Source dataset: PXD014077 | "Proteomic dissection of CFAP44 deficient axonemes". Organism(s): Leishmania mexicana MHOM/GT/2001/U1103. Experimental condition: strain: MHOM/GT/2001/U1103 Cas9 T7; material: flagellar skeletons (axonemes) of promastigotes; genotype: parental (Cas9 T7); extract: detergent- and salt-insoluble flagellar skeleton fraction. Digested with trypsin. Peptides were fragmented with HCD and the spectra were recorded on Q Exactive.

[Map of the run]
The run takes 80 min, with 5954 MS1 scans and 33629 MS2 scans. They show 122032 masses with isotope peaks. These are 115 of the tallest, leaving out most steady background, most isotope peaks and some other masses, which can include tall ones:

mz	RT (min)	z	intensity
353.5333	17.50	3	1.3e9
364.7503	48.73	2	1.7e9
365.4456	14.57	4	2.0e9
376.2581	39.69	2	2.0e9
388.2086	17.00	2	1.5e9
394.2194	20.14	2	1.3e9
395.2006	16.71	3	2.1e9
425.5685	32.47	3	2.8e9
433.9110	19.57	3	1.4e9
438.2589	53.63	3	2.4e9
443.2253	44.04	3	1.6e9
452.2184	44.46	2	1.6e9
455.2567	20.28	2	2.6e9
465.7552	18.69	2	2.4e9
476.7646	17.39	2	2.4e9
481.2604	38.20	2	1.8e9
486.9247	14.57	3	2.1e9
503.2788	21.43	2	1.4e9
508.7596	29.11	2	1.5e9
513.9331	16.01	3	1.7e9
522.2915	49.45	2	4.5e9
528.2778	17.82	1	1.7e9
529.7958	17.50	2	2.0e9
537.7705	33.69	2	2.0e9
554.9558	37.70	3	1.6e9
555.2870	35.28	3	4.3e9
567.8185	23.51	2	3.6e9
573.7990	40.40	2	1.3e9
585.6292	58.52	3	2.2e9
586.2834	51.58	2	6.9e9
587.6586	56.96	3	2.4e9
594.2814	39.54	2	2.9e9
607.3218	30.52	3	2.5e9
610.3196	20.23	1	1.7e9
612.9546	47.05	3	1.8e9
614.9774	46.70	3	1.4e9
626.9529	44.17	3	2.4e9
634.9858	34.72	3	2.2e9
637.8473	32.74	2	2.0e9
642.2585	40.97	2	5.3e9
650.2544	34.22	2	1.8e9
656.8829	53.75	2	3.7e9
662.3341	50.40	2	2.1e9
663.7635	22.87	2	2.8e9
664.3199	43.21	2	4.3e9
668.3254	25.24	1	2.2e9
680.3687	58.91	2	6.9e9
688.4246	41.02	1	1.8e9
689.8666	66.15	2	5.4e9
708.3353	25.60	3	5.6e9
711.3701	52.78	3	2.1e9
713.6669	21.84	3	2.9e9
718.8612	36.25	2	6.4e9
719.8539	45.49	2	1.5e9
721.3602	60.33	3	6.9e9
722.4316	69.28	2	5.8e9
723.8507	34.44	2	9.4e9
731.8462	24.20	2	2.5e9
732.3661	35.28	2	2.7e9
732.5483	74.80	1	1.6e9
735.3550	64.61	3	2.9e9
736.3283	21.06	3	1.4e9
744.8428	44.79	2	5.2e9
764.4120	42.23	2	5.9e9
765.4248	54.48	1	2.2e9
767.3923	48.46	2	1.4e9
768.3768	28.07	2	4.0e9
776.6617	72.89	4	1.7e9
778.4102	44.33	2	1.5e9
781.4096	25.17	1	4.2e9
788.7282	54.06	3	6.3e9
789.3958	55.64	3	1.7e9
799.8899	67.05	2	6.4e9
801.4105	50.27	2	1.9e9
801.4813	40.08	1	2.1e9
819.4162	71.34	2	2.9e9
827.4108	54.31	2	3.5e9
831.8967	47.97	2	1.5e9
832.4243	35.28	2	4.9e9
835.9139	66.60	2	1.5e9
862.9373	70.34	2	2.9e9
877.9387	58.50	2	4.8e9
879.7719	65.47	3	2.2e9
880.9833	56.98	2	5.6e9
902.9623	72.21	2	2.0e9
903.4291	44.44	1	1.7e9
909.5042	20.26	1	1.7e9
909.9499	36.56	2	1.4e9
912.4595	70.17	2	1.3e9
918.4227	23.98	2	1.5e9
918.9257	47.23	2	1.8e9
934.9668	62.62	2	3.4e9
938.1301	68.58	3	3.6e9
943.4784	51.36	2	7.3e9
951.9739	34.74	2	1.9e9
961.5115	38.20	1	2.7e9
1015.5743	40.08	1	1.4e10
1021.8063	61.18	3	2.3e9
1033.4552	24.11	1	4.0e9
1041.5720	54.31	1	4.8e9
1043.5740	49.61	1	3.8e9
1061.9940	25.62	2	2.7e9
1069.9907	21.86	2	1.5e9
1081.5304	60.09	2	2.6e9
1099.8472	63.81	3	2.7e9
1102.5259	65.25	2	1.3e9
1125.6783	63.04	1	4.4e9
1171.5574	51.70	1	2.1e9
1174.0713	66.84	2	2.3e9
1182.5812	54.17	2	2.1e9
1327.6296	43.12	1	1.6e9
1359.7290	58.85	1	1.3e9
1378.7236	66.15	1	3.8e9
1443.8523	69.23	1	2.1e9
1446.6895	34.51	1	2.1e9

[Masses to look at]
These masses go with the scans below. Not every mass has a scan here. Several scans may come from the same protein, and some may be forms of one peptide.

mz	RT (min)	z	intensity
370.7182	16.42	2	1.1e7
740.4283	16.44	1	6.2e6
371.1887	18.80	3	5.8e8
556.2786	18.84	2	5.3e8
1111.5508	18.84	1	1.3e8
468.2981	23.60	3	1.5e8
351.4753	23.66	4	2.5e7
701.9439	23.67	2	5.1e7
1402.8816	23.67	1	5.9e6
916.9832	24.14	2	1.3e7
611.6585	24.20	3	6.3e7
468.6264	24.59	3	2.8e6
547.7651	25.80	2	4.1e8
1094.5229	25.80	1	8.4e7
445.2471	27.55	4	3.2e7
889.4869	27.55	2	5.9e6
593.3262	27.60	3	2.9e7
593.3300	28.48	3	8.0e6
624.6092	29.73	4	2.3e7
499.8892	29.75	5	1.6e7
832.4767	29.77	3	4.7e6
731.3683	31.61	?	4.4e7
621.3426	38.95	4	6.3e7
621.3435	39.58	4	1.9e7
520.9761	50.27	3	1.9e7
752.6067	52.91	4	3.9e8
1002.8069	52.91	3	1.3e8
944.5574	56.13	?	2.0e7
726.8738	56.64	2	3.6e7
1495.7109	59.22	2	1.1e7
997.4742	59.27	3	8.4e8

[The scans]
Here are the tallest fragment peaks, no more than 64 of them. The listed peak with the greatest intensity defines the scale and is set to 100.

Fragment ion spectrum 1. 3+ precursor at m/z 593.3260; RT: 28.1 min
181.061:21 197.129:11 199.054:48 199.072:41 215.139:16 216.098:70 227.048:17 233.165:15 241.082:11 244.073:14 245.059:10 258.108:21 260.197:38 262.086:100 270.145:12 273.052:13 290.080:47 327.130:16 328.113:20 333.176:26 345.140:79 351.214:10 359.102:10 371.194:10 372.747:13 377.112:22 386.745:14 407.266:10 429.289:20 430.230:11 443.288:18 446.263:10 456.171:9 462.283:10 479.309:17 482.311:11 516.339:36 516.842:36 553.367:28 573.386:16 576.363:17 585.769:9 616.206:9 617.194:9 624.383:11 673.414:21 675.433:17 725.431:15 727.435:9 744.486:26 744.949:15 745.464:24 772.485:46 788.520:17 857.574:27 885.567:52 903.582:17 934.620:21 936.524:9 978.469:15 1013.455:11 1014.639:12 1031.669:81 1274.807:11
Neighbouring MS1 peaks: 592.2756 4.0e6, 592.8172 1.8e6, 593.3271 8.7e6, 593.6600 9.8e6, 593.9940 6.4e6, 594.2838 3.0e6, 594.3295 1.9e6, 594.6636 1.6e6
What each peak is:
260.20 → y2 +IK
553.37 → y5 +PPV
934.62 → y8 +PRK
1031.67 → y9 +P
516.34 → y9(2+)
744.95 → y13(2+)
290.08 → b2 +C(+57.02)E
377.11 → b3 +S
1014.64 → y9-17
359.10 → b3-18
616.21 → b5-18
262.09 → a2
327.13 → internal ESQ-18
345.14 → internal ESQ
351.21 → internal PPR
371.19 → internal QEL
407.27 → internal PPVI
479.31 → internal PPRK
576.36 → internal PPRKP
673.41 → internal PPRKPP
675.43 → internal PRKPPV
516.84 → y9(2+)+i
Match: C(+57.02)ESQELPPRKPPVIK
Estimated probability: 0.90
Runners-up: nothing close

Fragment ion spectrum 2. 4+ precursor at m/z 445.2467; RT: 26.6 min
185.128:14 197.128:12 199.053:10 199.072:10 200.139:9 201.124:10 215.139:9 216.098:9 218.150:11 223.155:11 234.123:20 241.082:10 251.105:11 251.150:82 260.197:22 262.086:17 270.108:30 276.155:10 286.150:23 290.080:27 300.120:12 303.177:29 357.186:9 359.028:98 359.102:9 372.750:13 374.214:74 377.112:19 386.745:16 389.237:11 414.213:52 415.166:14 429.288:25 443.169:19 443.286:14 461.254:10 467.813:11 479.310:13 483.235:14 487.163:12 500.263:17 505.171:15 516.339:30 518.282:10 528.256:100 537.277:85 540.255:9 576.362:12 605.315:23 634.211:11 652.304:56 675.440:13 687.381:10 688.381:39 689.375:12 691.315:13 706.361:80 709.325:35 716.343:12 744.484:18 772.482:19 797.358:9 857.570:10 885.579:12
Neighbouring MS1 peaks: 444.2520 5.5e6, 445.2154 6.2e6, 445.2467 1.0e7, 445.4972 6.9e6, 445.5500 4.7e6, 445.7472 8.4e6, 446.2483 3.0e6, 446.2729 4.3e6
The same neutral mass as scan 1, in a different charge state, but 2 min earlier. Recurring here: scan 1's b2, b3, y2 and y9(2+).
What each peak is:
260.20 → y2 +IK
467.81 → y8(2+)
516.34 → y9(2+) +P
290.08 → b2 +C(+57.02)E
377.11 → b3 +S
505.17 → b4 +Q
634.21 → b5 +E
359.10 → b3-18
487.16 → b4-18
540.26 → b9-18(2+)
262.09 → a2
Match: C(+57.02)ESQELPPRKPPVIK
Estimated probability: 0.90
Runners-up: nothing close

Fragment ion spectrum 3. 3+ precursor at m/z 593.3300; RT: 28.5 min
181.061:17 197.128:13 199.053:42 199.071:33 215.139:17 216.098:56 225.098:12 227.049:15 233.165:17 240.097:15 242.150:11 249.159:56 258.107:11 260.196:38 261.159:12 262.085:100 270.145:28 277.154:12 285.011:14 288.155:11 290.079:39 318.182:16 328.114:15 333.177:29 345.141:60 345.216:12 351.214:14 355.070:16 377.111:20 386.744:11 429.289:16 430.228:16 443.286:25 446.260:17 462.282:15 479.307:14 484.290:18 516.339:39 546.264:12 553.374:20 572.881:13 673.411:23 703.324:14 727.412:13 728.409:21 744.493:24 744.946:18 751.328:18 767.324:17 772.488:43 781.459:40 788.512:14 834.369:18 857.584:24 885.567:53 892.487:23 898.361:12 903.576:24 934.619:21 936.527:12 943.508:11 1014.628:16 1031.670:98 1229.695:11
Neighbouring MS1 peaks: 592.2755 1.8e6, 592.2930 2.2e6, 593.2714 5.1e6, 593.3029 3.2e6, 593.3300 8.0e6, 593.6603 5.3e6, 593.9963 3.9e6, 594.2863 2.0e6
The same neutral mass as scan 2, at another charge, but 2 min later. The peaks in common include scan 2's b2, b3, y2 and y9(2+).
What each peak is:
260.20 → y2 +IK
553.37 → y5 +PPV
934.62 → y8 +PRK
1031.67 → y9 +P
516.34 → y9(2+)
572.88 → y10(2+) +L
744.95 → y13(2+) +SQE
290.08 → b2 +C(+57.02)E
377.11 → b3 +S
262.09 → a2
345.14 → internal ESQ
351.21 → internal PPR
479.31 → internal PPRK
673.41 → internal PPRKPP
Match: C(+57.02)ESQELPPRKPPVIK
Estimated probability: 0.99
Runners-up: nothing close

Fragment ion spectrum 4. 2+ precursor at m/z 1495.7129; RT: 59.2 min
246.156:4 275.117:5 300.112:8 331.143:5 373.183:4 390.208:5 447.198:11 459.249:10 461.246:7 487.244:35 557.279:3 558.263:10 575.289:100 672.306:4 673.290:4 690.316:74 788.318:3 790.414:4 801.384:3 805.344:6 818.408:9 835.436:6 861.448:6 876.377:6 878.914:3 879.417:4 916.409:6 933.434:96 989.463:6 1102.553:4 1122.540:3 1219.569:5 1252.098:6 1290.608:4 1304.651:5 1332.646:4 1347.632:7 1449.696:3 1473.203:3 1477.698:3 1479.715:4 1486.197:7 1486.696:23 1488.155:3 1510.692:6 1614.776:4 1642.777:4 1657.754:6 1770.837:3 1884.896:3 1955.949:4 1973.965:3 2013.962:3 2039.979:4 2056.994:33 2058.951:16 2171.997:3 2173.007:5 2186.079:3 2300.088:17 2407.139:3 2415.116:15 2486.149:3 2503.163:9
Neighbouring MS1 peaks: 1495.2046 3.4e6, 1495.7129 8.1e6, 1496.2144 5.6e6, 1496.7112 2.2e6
What each peak is:
246.16 → y2 +AR
390.21 → y4 +GS
461.25 → y5 +A
575.29 → y6 +N
690.32 → y7 +D
805.34 → y8 +D
876.38 → y9 +A
989.46 → y10 +L
1102.55 → y11 +L
1290.61 → y13 +GM
1347.63 → y14 +G
1510.69 → y15 +Y
1657.75 → y16 +F
1770.84 → y17 +L
1884.90 → y18 +N
2172.00 → y21 +DTA
2503.16 → y24 +PPH
331.14 → b3 +GLC(+57.02)
487.24 → b4 +R
818.41 → b7 +PPH
933.43 → b8 +D
1219.57 → b11 +TAN
1332.65 → b12 +L
1479.72 → b13 +F
1642.78 → b14 +Y
878.91 → b16(2+) +GG
2300.09 → b21
2415.12 → b22 +D
373.18 → y4-17
557.28 → y6-18
558.26 → y6-17
672.31 → y7-18
673.29 → y7-17
788.32 → y8-17
2486.15 → y24-17
801.38 → b7-17
916.41 → b8-17
459.25 → a4
790.41 → a7
1304.65 → a12
1614.78 → a14
1486.20 → precursor-18(2+)
1486.70 → precursor-17(2+)
447.20 → internal PPHD
879.42 → b16(2+)+i
2173.01 → y21+i
Match: GLC(+57.02)RPPHDTANLFYGGMLLADDNAGSAR picked at isotope +1
Estimated probability: 0.99
Runners-up: nothing close

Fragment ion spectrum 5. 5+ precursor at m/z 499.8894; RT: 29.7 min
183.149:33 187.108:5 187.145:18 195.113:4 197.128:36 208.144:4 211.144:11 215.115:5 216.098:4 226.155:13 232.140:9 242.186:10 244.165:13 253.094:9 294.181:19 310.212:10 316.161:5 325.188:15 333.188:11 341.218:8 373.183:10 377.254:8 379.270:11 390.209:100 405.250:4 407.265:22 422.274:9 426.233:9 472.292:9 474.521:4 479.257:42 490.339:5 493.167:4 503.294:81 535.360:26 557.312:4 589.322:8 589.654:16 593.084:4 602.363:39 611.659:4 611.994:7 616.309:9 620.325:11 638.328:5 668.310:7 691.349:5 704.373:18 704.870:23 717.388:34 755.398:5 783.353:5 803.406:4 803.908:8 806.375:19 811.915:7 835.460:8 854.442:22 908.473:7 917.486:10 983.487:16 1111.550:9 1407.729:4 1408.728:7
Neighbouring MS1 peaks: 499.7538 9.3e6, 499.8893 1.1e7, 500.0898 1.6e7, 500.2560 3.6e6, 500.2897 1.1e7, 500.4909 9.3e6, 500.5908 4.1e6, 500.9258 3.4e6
What each peak is:
232.14 → y2 +GR
333.19 → y3 +T
390.21 → y4 +G
503.29 → y5 +L
602.36 → y6 +V
717.39 → y7 +D
854.44 → y8 +H
983.49 → y9 +E
1111.55 → y10 +Q
620.33 → y11(2+) +K
1407.73 → y13 +PA
704.37 → y13(2+)
811.92 → y15(2+) +NT
611.66 → y17(3+) +PI
226.16 → b2 +KP
422.27 → b4 +PV
535.36 → b5 +I
215.12 → y2-17
316.16 → y3-17
373.18 → y4-17
803.41 → y15-17(2+)
908.47 → y17-17(2+)
208.14 → b2-18
405.25 → b4-17
183.15 → internal PI-28
195.11 → internal PP
197.13 → internal PV
211.14 → internal PI
216.10 → internal NT
242.19 → internal IK
253.09 → internal HD
294.18 → internal PPV
310.21 → internal PVI
325.19 → internal PIN
407.27 → internal PPVI
426.23 → internal PINT
691.35 → internal PAKQEH
611.99 → y17(3+)+i
704.87 → y13(2+)+i
803.91 → y15-17(2+)+i
1408.73 → y13+i
Match: KPPVIKPINTPAKQEHDVLGTGR
Estimated probability: 0.99
Runners-up: nothing close

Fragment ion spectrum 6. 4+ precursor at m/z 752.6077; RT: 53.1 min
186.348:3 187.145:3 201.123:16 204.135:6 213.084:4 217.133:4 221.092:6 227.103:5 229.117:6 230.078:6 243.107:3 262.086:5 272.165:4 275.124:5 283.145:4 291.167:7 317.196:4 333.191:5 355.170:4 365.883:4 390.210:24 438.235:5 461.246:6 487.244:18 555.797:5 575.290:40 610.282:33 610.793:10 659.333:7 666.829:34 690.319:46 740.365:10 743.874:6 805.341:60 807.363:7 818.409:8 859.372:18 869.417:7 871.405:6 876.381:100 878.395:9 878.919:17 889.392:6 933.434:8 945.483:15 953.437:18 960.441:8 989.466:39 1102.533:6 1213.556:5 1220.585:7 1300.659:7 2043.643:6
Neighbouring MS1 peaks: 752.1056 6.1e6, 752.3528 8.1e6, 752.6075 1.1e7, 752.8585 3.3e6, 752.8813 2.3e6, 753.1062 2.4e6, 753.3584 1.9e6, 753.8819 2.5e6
What each peak is:
333.19 → y3 +SAR
390.21 → y4 +G
461.25 → y5 +A
575.29 → y6 +N
690.32 → y7 +D
805.34 → y8 +D
876.38 → y9 +A
989.47 → y10 +L
1102.53 → y11 +L
487.24 → b4
818.41 → b7 +PPH
933.43 → b8 +D
610.28 → b11(2+) +TAN
666.83 → b12(2+) +L
740.37 → b13(2+) +F
878.92 → b16(2+) +YGG
221.09 → internal YG
230.08 → internal DN
243.11 → internal NAG
262.09 → internal GGM(+15.99)
Match: GLC(+57.02)RPPHDTANLFYGGM(+15.99)LLADDNAGSAR picked at isotope +2
Estimated probability: 0.99
Runners-up: nothing close

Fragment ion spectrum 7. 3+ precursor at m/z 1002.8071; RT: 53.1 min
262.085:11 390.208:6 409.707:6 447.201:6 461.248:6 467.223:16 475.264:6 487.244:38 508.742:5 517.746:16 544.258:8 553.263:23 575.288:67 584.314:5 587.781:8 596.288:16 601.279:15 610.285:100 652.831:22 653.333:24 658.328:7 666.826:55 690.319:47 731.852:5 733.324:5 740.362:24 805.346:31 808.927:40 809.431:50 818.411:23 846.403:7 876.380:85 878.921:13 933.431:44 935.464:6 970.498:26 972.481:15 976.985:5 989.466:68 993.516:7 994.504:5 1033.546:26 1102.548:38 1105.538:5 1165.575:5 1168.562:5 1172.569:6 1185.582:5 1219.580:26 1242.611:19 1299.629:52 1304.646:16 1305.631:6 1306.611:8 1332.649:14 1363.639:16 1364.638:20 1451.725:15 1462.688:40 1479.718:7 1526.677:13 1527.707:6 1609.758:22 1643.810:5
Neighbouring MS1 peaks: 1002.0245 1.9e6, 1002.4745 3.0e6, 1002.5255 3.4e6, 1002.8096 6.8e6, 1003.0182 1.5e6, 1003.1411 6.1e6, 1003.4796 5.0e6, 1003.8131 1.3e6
What each peak is:
390.21 → y4
461.25 → y5 +A
575.29 → y6 +N
690.32 → y7 +D
805.35 → y8 +D
876.38 → y9 +A
989.47 → y10 +L
1102.55 → y11 +L
1306.61 → y13 +GM(+15.99)
1363.64 → y14 +G
1526.68 → y15 +Y
487.24 → b4
818.41 → b7 +PPH
409.71 → b7(2+)
933.43 → b8 +D
467.22 → b8(2+)
517.75 → b9(2+) +T
1105.54 → b10 +A
553.26 → b10(2+)
1219.58 → b11 +N
610.29 → b11(2+)
1332.65 → b12 +L
666.83 → b12(2+)
1479.72 → b13 +F
740.36 → b13(2+)
878.92 → b16(2+) +YGG
1185.58 → y12-64
1242.61 → y13-64
1299.63 → y14-64
1609.76 → y16-64
508.74 → b9-18(2+)
544.26 → b10-18(2+)
601.28 → b11-18(2+)
1462.69 → b13-17
731.85 → b13-17(2+)
1304.65 → a12
1451.73 → a13
262.09 → internal GGM(+15.99)
447.20 → internal PPHD
1364.64 → y14+i
Match: GLC(+57.02)RPPHDTANLFYGGM(+15.99)LLADDNAGSAR picked at isotope +1
Estimated probability: 0.99
Runners-up: nothing close

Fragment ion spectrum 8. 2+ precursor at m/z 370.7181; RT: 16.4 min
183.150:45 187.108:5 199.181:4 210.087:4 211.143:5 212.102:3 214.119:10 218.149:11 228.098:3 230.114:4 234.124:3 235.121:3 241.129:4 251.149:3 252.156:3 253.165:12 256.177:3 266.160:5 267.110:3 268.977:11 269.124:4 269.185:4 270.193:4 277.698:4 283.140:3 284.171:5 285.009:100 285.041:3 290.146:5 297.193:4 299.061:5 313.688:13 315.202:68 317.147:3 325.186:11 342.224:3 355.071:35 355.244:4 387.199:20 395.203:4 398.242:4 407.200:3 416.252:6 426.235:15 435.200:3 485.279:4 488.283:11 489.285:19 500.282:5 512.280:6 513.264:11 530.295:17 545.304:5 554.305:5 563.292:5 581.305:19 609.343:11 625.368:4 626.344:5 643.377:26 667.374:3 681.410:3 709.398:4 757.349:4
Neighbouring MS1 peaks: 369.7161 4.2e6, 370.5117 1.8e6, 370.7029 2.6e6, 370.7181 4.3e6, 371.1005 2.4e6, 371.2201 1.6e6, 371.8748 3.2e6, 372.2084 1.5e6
What each peak is:
218.15 → y2 +AK
315.20 → y3 +P
416.25 → y4 +T
530.30 → y5 +N
643.38 → y6 +I
211.14 → b2 +PI
325.19 → b3 +N
426.24 → b4 +T
398.24 → y4-18
512.28 → y5-18
513.26 → y5-17
625.37 → y6-18
626.34 → y6-17
183.15 → a2
297.19 → a3
Match: PINTPAK
Estimated probability: 0.99
Runners-up: nothing close

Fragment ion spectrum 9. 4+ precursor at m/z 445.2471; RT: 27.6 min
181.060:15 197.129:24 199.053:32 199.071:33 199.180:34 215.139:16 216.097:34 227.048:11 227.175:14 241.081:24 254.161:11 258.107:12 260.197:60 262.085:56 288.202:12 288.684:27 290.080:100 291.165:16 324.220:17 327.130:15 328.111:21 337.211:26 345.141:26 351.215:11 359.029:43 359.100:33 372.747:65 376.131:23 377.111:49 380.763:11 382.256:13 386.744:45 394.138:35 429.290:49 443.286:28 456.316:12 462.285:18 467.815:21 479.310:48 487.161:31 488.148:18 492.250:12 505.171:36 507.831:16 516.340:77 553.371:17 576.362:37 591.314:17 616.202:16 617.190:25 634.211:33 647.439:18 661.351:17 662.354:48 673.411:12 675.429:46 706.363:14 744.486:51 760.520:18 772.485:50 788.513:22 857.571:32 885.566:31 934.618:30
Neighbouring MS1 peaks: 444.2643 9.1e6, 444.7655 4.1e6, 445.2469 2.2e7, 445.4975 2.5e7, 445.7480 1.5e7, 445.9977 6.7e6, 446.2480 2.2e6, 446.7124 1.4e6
The same precursor as scan 2. The peaks in common include scan 2's b2, b3, b4, b5, y2, y8(2+) and y9(2+).
What each peak is:
260.20 → y2 +IK
456.32 → y4 +PV
553.37 → y5 +P
934.62 → y8 +PRK
467.82 → y8(2+)
516.34 → y9(2+) +P
382.26 → y10(3+) +L
290.08 → b2 +C(+57.02)E
377.11 → b3 +S
505.17 → b4 +Q
634.21 → b5 +E
507.83 → y9-17(2+)
359.10 → b3-18
487.16 → b4-18
488.15 → b4-17
616.20 → b5-18
617.19 → b5-17
262.09 → a2
327.13 → internal ESQ-18
345.14 → internal ESQ
351.22 → internal PPR
479.31 → internal PPRK
576.36 → internal PPRKP
673.41 → internal PPRKPP
675.43 → internal PRKPPV
Match: C(+57.02)ESQELPPRKPPVIK
Estimated probability: 0.99
Runners-up: nothing close

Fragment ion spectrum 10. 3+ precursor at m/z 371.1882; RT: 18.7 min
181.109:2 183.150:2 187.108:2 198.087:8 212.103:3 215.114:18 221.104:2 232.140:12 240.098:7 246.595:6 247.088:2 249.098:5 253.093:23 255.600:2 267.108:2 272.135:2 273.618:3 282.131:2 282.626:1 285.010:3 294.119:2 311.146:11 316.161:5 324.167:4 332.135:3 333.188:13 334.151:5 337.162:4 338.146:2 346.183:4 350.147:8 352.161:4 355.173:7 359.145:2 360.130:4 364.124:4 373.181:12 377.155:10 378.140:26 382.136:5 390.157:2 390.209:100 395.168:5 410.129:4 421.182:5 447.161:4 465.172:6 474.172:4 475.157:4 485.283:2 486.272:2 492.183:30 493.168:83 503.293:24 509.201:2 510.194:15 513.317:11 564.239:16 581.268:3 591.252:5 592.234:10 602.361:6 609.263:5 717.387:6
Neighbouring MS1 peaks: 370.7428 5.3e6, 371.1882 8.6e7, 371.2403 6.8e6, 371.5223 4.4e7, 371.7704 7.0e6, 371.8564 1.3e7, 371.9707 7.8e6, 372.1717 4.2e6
Compared with scan 5, this peptide measures about 1383.87 Da lighter. Shared peaks include scan 5's y2, y3, y4, y5, y6 and y7.
What each peak is:
232.14 → y2 +GR
333.19 → y3 +T
390.21 → y4 +G
503.29 → y5 +L
602.36 → y6 +V
717.39 → y7 +D
395.17 → b3 +QEH
198.09 → b3(2+)
510.19 → b4 +D
255.60 → b4(2+)
609.26 → b5 +V
215.11 → y2-17
316.16 → y3-17
373.18 → y4-17
485.28 → y5-18
240.10 → b2-18
377.16 → b3-18
378.14 → b3-17
492.18 → b4-18
493.17 → b4-17
246.60 → b4-18(2+)
247.09 → b4-17(2+)
591.25 → b5-18
592.23 → b5-17
581.27 → a5
249.10 → internal EH-18
253.09 → internal HD
267.11 → internal EH
352.16 → internal HDV
364.12 → internal EHD-18
382.14 → internal EHD
Match: QEHDVLGTGR
Estimated probability: 0.99
Runners-up: nothing close

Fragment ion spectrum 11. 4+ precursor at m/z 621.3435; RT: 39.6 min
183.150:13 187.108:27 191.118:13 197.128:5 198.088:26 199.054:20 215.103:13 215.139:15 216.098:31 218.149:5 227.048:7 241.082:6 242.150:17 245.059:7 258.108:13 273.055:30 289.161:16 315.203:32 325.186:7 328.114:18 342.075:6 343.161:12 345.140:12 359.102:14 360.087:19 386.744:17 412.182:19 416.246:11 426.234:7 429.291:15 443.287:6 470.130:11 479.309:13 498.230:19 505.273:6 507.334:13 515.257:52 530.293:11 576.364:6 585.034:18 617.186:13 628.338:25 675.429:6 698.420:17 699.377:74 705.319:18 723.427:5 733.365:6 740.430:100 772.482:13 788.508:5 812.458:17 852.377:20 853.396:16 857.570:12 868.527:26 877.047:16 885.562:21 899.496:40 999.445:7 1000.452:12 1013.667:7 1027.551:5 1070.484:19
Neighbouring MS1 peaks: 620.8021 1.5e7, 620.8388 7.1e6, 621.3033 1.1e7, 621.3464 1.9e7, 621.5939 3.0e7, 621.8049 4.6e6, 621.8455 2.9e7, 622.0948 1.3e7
What each peak is:
218.15 → y2 +AK
315.20 → y3 +P
416.25 → y4 +T
530.29 → y5 +N
740.43 → y7 +PI
868.53 → y8 +K
877.05 → y16(2+)
585.03 → y16(3+)
273.06 → b2 +C(+39.99)E
360.09 → b3 +S
617.19 → b5 +QE
342.08 → b3-18
470.13 → b4-18
245.06 → a2
325.19 → internal PIN
345.14 → internal ESQ
426.23 → internal PINT
479.31 → internal PPRK
576.36 → internal PPRKP
675.43 → internal PRKPPV
Match: C(+39.99)ESQELPPRKPPVIKPINTPAK
Estimated probability: 0.40
Runners-up: nothing close

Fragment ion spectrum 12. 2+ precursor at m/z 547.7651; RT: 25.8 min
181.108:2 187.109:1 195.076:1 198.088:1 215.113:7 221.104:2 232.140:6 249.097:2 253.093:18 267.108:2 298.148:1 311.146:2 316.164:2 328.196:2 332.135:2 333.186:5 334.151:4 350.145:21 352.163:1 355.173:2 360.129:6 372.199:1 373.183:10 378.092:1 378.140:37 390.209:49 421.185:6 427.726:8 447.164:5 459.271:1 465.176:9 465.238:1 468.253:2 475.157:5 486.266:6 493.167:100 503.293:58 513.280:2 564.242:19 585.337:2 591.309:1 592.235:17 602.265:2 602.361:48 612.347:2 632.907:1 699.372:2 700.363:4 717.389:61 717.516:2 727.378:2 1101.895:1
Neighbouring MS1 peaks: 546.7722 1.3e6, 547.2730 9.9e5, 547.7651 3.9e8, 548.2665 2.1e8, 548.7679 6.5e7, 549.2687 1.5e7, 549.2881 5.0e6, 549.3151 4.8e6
Compared with scan 10, this peptide measures about 17.03 Da lighter. Shared peaks include scan 10's y2, y3, y4, y5, y6 and y7. Moved by the same mass: scan 10's b3 to 378.14, b4 to 493.17, b5 to 592.24.
What each peak is:
232.14 → y2 +GR
333.19 → y3 +T
390.21 → y4 +G
503.29 → y5 +L
602.36 → y6 +V
717.39 → y7 +D
427.73 → y8(2+) +H
378.14 → b3 +(-17.03)-QEH
493.17 → b4 +D
592.24 → b5 +V
215.11 → y2-17
316.16 → y3-17
372.20 → y4-18
373.18 → y4-17
486.27 → y5-17
585.34 → y6-17
699.37 → y7-18
700.36 → y7-17
360.13 → b3-18
475.16 → b4-18
350.15 → a3
564.24 → a5
249.10 → internal EH-18
253.09 → internal HD
267.11 → internal EH
352.16 → internal HDV
Match: (-17.03)-QEHDVLGTGR
Estimated probability: 0.99
Runners-up: nothing close

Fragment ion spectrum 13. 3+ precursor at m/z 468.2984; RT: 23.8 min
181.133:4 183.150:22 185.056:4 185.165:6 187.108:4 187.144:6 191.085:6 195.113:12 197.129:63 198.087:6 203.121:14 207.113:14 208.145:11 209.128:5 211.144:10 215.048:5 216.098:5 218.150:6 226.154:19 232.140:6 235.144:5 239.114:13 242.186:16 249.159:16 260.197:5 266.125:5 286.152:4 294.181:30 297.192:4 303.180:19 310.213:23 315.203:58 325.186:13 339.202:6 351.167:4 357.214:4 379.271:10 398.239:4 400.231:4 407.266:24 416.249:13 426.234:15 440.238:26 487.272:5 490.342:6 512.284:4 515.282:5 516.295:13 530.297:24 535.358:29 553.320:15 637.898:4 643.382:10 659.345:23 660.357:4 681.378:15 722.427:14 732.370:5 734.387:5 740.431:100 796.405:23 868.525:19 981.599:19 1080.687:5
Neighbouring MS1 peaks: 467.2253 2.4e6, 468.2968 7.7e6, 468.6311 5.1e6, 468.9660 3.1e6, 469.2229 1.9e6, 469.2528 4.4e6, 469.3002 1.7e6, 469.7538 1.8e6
Relative to scan 8, this peptide measures about 662.45 Da heavier. Recurring here: scan 8's y2, y3, y4, y5 and y6.
What each peak is:
218.15 → y2 +AK
315.20 → y3 +P
416.25 → y4 +T
530.30 → y5 +N
643.38 → y6 +I
740.43 → y7 +P
868.53 → y8 +K
981.60 → y9 +I
1080.69 → y10 +V
637.90 → y12(2+) +PP
226.15 → b2 +KP
535.36 → b5 +PVI
297.19 → y3-18
398.24 → y4-18
512.28 → y5-18
722.43 → y7-18
208.15 → b2-18
209.13 → b2-17
294.18 → internal PPV
310.21 → internal PVI
325.19 → internal PIN
407.27 → internal PPVI
426.23 → internal PINT
Match: KPPVIKPINTPAK
Estimated probability: 0.99
Runners-up: nothing close

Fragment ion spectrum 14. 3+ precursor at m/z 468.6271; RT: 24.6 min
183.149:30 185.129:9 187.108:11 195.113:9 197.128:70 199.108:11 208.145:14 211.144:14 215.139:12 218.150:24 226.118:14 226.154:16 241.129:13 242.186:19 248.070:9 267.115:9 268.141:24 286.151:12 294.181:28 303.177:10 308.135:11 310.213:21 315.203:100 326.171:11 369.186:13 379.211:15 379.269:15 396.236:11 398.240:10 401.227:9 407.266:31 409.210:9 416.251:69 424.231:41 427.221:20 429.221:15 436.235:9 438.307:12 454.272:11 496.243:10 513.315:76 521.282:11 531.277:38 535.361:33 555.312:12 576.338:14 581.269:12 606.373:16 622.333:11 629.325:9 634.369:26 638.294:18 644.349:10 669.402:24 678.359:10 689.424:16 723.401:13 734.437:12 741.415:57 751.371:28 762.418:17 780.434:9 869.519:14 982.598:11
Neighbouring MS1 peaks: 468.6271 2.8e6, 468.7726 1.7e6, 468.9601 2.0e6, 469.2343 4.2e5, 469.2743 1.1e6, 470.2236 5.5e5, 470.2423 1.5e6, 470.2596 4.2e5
Compared with scan 13, this peptide measures about 0.99 Da heavier. Shared peaks include that scan's b2, b5, y2, y3 and y4. Moved by the same mass: scan 13's y5 to 531.28, y7 to 741.42, y9 to 982.60.
What each peak is:
218.15 → y2 +AK
315.20 → y3 +P
416.25 → y4 +T
531.28 → y5 +N(+0.98)
741.42 → y7 +PI
982.60 → y9 +IK
226.15 → b2 +KP
535.36 → b5 +PVI
398.24 → y4-18
723.40 → y7-18
208.15 → b2-18
294.18 → internal PPV
310.21 → internal PVI
326.17 → internal PIN(+0.98)
407.27 → internal PPVI
427.22 → internal PIN(+0.98)T
438.31 → internal PVIK
Match: KPPVIKPIN(+0.98)TPAK
Estimated probability: 0.99
Runners-up: nothing close

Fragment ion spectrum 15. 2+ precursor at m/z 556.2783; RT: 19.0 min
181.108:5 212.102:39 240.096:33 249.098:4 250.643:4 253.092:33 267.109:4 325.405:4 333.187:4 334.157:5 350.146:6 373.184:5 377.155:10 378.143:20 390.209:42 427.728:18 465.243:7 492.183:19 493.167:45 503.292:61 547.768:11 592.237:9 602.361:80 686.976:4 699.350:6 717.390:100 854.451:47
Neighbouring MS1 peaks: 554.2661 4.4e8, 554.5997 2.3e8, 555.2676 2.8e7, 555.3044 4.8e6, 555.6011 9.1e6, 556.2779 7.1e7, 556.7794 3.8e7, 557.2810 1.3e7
The same neutral mass as scan 10, at another charge and at about the same time. Shared peaks include that scan's y3, y4, y5, y6 and y7.
What each peak is:
333.19 → y3 +TGR
390.21 → y4 +G
503.29 → y5 +L
602.36 → y6 +V
717.39 → y7 +D
854.45 → y8 +H
427.73 → y8(2+)
373.18 → y4-17
240.10 → b2-18
377.16 → b3-18
378.14 → b3-17
492.18 → b4-18
493.17 → b4-17
592.24 → b5-17
547.77 → precursor-17(2+)
249.10 → internal EH-18
253.09 → internal HD
267.11 → internal EH
465.24 → internal HDVL
Match: QEHDVLGTGR
Estimated probability: 0.99
Runners-up: nothing close

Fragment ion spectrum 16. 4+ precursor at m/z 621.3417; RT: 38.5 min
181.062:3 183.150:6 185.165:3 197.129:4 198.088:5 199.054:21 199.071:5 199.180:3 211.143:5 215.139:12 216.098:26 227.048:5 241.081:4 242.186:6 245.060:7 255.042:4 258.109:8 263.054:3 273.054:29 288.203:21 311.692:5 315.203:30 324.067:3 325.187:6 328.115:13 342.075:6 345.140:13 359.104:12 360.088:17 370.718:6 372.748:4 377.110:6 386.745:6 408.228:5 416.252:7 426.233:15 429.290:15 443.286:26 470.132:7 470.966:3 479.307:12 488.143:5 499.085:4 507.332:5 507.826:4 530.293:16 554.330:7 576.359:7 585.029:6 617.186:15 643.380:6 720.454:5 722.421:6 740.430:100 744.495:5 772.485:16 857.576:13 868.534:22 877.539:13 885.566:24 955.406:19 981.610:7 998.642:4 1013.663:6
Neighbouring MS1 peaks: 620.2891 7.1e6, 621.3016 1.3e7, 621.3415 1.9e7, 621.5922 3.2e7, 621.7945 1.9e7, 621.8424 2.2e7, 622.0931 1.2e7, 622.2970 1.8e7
Relative to scan 13, the neutral mass is about 1079.46 Da heavier. Recurring here: scan 13's y3, y4, y5, y6, y7, y8 and y9.
What each peak is:
315.20 → y3 +PAK
416.25 → y4 +T
530.29 → y5 +N
643.38 → y6 +I
740.43 → y7 +P
370.72 → y7(2+)
868.53 → y8 +K
981.61 → y9 +I
585.03 → y16(3+)
273.05 → b2 +C(+39.99)E
360.09 → b3 +S
488.14 → b4 +Q
617.19 → b5 +E
722.42 → y7-18
255.04 → b2-18
342.08 → b3-18
470.13 → b4-18
245.06 → a2
183.15 → internal LP-28
197.13 → internal PV
198.09 → internal SQ-18
211.14 → internal LP
216.10 → internal SQ
242.19 → internal IK
258.11 → internal QE
325.19 → internal PIN
345.14 → internal ESQ
426.23 → internal PINT
479.31 → internal PPRK
576.36 → internal PPRKP
Match: C(+39.99)ESQELPPRKPPVIKPINTPAK
Estimated probability: 0.75
Runners-up: nothing close

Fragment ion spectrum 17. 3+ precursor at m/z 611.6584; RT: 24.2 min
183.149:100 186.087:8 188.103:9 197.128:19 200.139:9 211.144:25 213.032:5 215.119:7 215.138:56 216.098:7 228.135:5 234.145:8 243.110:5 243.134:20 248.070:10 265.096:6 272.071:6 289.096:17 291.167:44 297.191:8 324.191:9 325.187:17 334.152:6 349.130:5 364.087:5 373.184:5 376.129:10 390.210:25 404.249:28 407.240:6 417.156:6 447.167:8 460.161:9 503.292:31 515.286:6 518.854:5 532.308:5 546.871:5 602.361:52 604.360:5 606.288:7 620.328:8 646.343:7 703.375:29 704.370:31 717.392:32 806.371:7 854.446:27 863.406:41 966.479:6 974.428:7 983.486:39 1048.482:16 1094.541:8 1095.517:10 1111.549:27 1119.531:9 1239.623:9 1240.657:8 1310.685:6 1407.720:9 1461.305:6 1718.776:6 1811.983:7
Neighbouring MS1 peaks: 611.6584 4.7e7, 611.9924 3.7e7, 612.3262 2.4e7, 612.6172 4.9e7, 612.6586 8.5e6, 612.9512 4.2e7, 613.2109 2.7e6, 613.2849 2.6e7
Compared with scan 5, this peptide measures about 662.46 Da lighter. Shared peaks include that scan's y6, y7, y8, y9, y10, y11(2+), y13 and y13(2+).
What each peak is:
390.21 → y4
503.29 → y5 +L
602.36 → y6 +V
717.39 → y7 +D
854.45 → y8 +H
983.49 → y9 +E
1111.55 → y10 +Q
620.33 → y11(2+) +K
1310.69 → y12 +A
1407.72 → y13 +P
704.37 → y13(2+)
211.14 → b2 +PI
325.19 → b3 +N
373.18 → y4-17
183.15 → a2
297.19 → a3
188.10 → internal NT-28
200.14 → internal AK
216.10 → internal NT
228.14 → internal IN
Match: PINTPAKQEHDVLGTGR
Estimated probability: 0.99
Runners-up: nothing close

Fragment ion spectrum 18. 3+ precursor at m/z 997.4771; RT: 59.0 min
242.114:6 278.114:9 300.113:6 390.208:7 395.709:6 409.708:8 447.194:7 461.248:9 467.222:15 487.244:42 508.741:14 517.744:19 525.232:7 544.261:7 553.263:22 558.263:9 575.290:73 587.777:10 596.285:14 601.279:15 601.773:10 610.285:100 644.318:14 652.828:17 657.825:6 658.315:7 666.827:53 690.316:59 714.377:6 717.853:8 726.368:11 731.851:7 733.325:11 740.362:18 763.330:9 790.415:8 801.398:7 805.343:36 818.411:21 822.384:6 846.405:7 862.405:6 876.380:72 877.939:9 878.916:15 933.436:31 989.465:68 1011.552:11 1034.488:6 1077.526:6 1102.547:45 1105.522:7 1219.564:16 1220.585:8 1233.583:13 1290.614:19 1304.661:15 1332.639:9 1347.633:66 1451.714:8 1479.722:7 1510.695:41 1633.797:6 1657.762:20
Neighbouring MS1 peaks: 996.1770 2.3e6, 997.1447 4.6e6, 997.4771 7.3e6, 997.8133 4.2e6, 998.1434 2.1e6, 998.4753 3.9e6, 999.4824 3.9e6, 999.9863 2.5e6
What each peak is:
390.21 → y4
461.25 → y5 +A
575.29 → y6 +N
690.32 → y7 +D
805.34 → y8 +D
876.38 → y9 +A
989.47 → y10 +L
1102.55 → y11 +L
1233.58 → y12 +M
1290.61 → y13 +G
1347.63 → y14 +G
1510.70 → y15 +Y
1657.76 → y16 +F
487.24 → b4
818.41 → b7 +PPH
409.71 → b7(2+)
933.44 → b8 +D
467.22 → b8(2+)
1034.49 → b9 +T
517.74 → b9(2+)
1105.52 → b10 +A
553.26 → b10(2+)
1219.56 → b11 +N
610.29 → b11(2+)
1332.64 → b12 +L
666.83 → b12(2+)
1479.72 → b13 +F
740.36 → b13(2+)
878.92 → b16(2+) +YGG
558.26 → y6-17
508.74 → b9-18(2+)
544.26 → b10-18(2+)
601.28 → b11-18(2+)
601.77 → b11-17(2+)
657.83 → b12-18(2+)
658.32 → b12-17(2+)
731.85 → b13-17(2+)
790.42 → a7
1077.53 → a10
1304.66 → a12
1451.71 → a13
278.11 → internal YGG
Match: GLC(+57.02)RPPHDTANLFYGGMLLADDNAGSAR picked at isotope +1
Estimated probability: 0.99
Runners-up: nothing close

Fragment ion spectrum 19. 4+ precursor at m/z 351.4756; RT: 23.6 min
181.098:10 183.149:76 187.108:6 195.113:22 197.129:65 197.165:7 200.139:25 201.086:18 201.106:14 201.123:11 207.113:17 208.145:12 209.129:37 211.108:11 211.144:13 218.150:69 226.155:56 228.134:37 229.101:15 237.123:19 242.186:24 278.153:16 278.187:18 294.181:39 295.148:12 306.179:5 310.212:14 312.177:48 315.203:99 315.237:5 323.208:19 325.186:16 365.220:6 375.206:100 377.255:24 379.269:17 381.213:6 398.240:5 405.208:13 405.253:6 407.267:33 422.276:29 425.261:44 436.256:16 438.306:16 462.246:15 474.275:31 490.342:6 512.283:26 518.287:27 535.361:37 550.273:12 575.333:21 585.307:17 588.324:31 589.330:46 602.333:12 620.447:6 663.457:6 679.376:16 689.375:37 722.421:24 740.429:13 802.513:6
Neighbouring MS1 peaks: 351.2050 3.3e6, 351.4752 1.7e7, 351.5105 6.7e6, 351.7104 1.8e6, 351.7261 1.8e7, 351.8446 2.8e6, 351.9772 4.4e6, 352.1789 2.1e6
The same neutral mass as scan 13, in a different charge state and at about the same time. Recurring here: that scan's b2, b5, y2, y3 and y7.
What each peak is:
218.15 → y2 +AK
315.20 → y3 +P
740.43 → y7
226.16 → b2 +KP
323.21 → b3 +P
422.28 → b4 +V
535.36 → b5 +I
663.46 → b6 +K
200.14 → y2-18
201.12 → y2-17
398.24 → y4-18
512.28 → y5-18
722.42 → y7-18
208.15 → b2-18
209.13 → b2-17
306.18 → b3-17
405.25 → b4-17
294.18 → internal PPV
310.21 → internal PVI
325.19 → internal PIN
407.27 → internal PPVI
438.31 → internal PVIK
Match: KPPVIKPINTPAK
Estimated probability: 0.99
Runners-up: nothing close

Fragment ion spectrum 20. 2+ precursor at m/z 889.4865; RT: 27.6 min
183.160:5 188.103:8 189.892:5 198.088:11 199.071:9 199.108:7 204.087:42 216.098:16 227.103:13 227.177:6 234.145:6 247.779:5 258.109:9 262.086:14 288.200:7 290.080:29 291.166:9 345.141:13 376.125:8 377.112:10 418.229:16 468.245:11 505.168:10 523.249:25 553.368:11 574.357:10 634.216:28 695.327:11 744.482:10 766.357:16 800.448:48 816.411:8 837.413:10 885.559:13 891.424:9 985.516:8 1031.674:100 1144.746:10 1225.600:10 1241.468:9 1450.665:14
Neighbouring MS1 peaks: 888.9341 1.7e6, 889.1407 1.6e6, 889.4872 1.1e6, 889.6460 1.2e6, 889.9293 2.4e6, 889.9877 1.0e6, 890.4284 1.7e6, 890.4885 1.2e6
Same neutral mass as scan 2, in a different charge state. The peaks in common include scan 2's b2, b3, b4 and b5.
What each peak is:
553.37 → y5
1031.67 → y9
1144.75 → y10 +L
290.08 → b2 +C(+57.02)E
377.11 → b3 +S
505.17 → b4 +Q
634.22 → b5 +E
1225.60 → b10
262.09 → a2
345.14 → internal ESQ
468.25 → internal QELP
Match: C(+57.02)ESQELPPRKPPVIK
Estimated probability: 0.85
Runners-up: nothing close

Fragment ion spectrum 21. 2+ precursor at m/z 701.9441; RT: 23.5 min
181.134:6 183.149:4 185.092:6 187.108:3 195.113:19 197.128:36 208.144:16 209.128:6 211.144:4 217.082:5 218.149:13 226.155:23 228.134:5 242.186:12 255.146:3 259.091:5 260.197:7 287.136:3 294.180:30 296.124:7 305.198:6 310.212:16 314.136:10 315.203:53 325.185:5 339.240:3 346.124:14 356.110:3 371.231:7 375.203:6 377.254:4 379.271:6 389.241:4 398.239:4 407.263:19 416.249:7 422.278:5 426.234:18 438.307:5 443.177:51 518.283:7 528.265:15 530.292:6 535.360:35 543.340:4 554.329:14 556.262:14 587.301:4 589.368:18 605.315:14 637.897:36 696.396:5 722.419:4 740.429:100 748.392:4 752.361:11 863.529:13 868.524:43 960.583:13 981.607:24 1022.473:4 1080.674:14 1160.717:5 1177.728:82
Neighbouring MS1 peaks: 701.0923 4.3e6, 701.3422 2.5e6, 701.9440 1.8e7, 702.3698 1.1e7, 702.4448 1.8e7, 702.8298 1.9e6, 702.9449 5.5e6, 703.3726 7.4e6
The same neutral mass as scan 13, at another charge and at about the same time. Recurring here: scan 13's y3, y4, y5, y7, y8, y9, y10 and y12(2+).
What each peak is:
218.15 → y2 +AK
315.20 → y3 +P
416.25 → y4 +T
530.29 → y5 +N
740.43 → y7 +PI
868.52 → y8 +K
981.61 → y9 +I
1080.67 → y10 +V
1177.73 → y11 +P
589.37 → y11(2+)
637.90 → y12(2+) +P
226.16 → b2 +KP
422.28 → b4 +PV
535.36 → b5 +I
398.24 → y4-18
722.42 → y7-18
208.14 → b2-18
209.13 → b2-17
305.20 → b3-18
183.15 → internal PI-28
195.11 → internal PP
197.13 → internal PV
211.14 → internal PI
228.13 → internal IN
242.19 → internal IK
294.18 → internal PPV
310.21 → internal PVI
325.19 → internal PIN
339.24 → internal IKP
407.26 → internal PPVI
426.23 → internal PINT
438.31 → internal PVIK
Match: KPPVIKPINTPAK
Estimated probability: 0.99
Runners-up: nothing close

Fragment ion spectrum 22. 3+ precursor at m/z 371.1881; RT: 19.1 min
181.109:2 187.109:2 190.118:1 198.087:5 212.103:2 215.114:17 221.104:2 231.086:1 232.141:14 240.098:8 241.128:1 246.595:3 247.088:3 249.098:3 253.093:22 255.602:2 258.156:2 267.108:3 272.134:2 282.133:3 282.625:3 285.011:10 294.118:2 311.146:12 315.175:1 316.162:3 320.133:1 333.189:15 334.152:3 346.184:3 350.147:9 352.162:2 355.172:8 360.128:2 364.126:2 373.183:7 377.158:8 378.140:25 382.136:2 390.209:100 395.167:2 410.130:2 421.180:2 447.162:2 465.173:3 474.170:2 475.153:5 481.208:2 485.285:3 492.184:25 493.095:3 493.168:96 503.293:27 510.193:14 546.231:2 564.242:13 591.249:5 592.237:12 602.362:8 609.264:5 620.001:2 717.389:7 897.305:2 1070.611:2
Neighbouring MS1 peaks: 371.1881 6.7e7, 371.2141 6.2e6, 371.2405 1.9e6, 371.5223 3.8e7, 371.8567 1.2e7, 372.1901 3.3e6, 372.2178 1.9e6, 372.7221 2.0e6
Same precursor as scan 10 and at about the same time. Recurring here: scan 10's b4(2+), b5, y2, y3, y4, y5, y6 and y7.
What each peak is:
232.14 → y2 +GR
333.19 → y3 +T
390.21 → y4 +G
503.29 → y5 +L
602.36 → y6 +V
717.39 → y7 +D
395.17 → b3 +QEH
198.09 → b3(2+)
510.19 → b4 +D
255.60 → b4(2+)
609.26 → b5 +V
215.11 → y2-17
315.18 → y3-18
316.16 → y3-17
373.18 → y4-17
485.29 → y5-18
240.10 → b2-18
377.16 → b3-18
378.14 → b3-17
492.18 → b4-18
493.17 → b4-17
246.60 → b4-18(2+)
247.09 → b4-17(2+)
591.25 → b5-18
592.24 → b5-17
249.10 → internal EH-18
253.09 → internal HD
267.11 → internal EH
352.16 → internal HDV
364.13 → internal EHD-18
382.14 → internal EHD
Match: QEHDVLGTGR
Estimated probability: 0.99
Runners-up: nothing close

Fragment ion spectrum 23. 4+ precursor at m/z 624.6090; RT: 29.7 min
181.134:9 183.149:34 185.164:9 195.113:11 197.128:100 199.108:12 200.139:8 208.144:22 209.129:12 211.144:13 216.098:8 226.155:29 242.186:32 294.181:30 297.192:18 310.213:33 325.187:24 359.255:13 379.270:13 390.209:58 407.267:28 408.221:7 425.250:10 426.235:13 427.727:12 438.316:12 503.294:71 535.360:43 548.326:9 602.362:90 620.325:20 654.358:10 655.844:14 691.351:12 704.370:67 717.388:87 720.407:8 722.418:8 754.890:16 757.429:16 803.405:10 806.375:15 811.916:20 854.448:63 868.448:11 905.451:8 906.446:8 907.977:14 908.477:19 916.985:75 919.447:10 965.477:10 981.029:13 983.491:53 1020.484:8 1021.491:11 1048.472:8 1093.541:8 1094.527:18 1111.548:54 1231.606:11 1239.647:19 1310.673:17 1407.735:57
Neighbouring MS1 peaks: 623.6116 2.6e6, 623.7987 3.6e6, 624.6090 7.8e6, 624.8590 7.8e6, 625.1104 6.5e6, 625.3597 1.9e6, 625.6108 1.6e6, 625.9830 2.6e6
Same neutral mass as scan 5, at another charge and at about the same time. Shared peaks include scan 5's y7, y8, y9, y10, y11(2+), y13, y13(2+) and y15(2+).
What each peak is:
390.21 → y4
503.29 → y5 +L
602.36 → y6 +V
717.39 → y7 +D
854.45 → y8 +H
427.73 → y8(2+)
983.49 → y9 +E
1111.55 → y10 +Q
1239.65 → y11 +K
620.33 → y11(2+)
1310.67 → y12 +A
655.84 → y12(2+)
1407.74 → y13 +P
704.37 → y13(2+)
754.89 → y14(2+) +T
811.92 → y15(2+) +N
916.99 → y17(2+) +PI
981.03 → y18(2+) +K
654.36 → y18(3+)
757.43 → y21(3+) +PVI
226.16 → b2 +KP
535.36 → b5 +PVI
965.48 → y9-18
1093.54 → y10-18
1094.53 → y10-17
803.41 → y15-17(2+)
907.98 → y17-18(2+)
908.48 → y17-17(2+)
208.14 → b2-18
209.13 → b2-17
183.15 → internal PI-28
195.11 → internal PP
197.13 → internal PV
199.11 → internal TP
200.14 → internal AK
211.14 → internal PI
216.10 → internal NT
242.19 → internal IK
294.18 → internal PPV
297.19 → internal PAK
310.21 → internal PVI
325.19 → internal PIN
407.27 → internal PPVI
425.25 → internal PAKQ
426.24 → internal PINT
691.35 → internal PAKQEH
Match: KPPVIKPINTPAKQEHDVLGTGR
Estimated probability: 0.99
Runners-up: nothing close

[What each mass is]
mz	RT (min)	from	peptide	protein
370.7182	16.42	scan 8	PINTPAK	Flagellum targeting protein kharon1 (E9AU20)
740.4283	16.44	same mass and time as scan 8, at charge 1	PINTPAK	Flagellum targeting protein kharon1 (E9AU20)
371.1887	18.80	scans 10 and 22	QEHDVLGTGR	Flagellum targeting protein kharon1 (E9AU20)
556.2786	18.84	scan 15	QEHDVLGTGR	Flagellum targeting protein kharon1 (E9AU20)
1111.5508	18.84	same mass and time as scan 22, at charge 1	QEHDVLGTGR	Flagellum targeting protein kharon1 (E9AU20)
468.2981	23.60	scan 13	KPPVIKPINTPAK	Flagellum targeting protein kharon1 (E9AU20)
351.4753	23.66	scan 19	KPPVIKPINTPAK	Flagellum targeting protein kharon1 (E9AU20)
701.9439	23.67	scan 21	KPPVIKPINTPAK	Flagellum targeting protein kharon1 (E9AU20)
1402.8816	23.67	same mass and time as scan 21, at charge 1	KPPVIKPINTPAK	Flagellum targeting protein kharon1 (E9AU20)
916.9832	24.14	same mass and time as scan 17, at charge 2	PINTPAKQEHDVLGTGR	Flagellum targeting protein kharon1 (E9AU20)
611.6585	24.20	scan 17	PINTPAKQEHDVLGTGR	Flagellum targeting protein kharon1 (E9AU20)
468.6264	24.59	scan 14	KPPVIKPIN(+0.98)TPAK	Flagellum targeting protein kharon1 (E9AU20)
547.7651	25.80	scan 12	(-17.03)-QEHDVLGTGR	Flagellum targeting protein kharon1 (E9AU20)
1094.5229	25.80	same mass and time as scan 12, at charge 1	(-17.03)-QEHDVLGTGR	Flagellum targeting protein kharon1 (E9AU20)
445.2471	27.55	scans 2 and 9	C(+57.02)ESQELPPRKPPVIK	Flagellum targeting protein kharon1 (E9AU20)
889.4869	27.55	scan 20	C(+57.02)ESQELPPRKPPVIK	Flagellum targeting protein kharon1 (E9AU20)
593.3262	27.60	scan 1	C(+57.02)ESQELPPRKPPVIK	Flagellum targeting protein kharon1 (E9AU20)
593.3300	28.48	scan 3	C(+57.02)ESQELPPRKPPVIK	Flagellum targeting protein kharon1 (E9AU20)
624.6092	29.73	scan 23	KPPVIKPINTPAKQEHDVLGTGR	Flagellum targeting protein kharon1 (E9AU20)
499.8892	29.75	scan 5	KPPVIKPINTPAKQEHDVLGTGR	Flagellum targeting protein kharon1 (E9AU20)
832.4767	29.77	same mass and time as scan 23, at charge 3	KPPVIKPINTPAKQEHDVLGTGR	Flagellum targeting protein kharon1 (E9AU20)
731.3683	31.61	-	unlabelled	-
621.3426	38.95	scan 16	C(+39.99)ESQELPPRKPPVIKPINTPAK (uncertain)	Flagellum targeting protein kharon1 (E9AU20), if the peptide is right
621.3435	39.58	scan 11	C(+39.99)ESQELPPRKPPVIKPINTPAK (only a guess)	Flagellum targeting protein kharon1 (E9AU20), if the peptide is right
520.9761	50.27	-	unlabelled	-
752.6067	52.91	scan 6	GLC(+57.02)RPPHDTANLFYGGM(+15.99)LLADDNAGSAR picked at isotope +2	Flagellum targeting protein kharon1 (E9AU20)
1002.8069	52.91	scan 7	GLC(+57.02)RPPHDTANLFYGGM(+15.99)LLADDNAGSAR picked at isotope +1	Flagellum targeting protein kharon1 (E9AU20)
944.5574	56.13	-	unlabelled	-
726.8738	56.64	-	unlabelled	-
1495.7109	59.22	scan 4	GLC(+57.02)RPPHDTANLFYGGMLLADDNAGSAR picked at isotope +1	Flagellum targeting protein kharon1 (E9AU20)
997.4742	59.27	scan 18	GLC(+57.02)RPPHDTANLFYGGMLLADDNAGSAR picked at isotope +1	Flagellum targeting protein kharon1 (E9AU20)

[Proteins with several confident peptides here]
- Scans 1, 2, 3, 4, 5, 6, 7, 8, 9, 10, 12, 13, 14, 15, 17, 18, 19, 20, 21, 22 and 23: 7 peptides of Flagellum targeting protein kharon1 (LMXM_36_5850, E9AU20). These scans cover residues 292-323 and 338-365 of its 520 residues. Scans 11 and 16 may belong here too.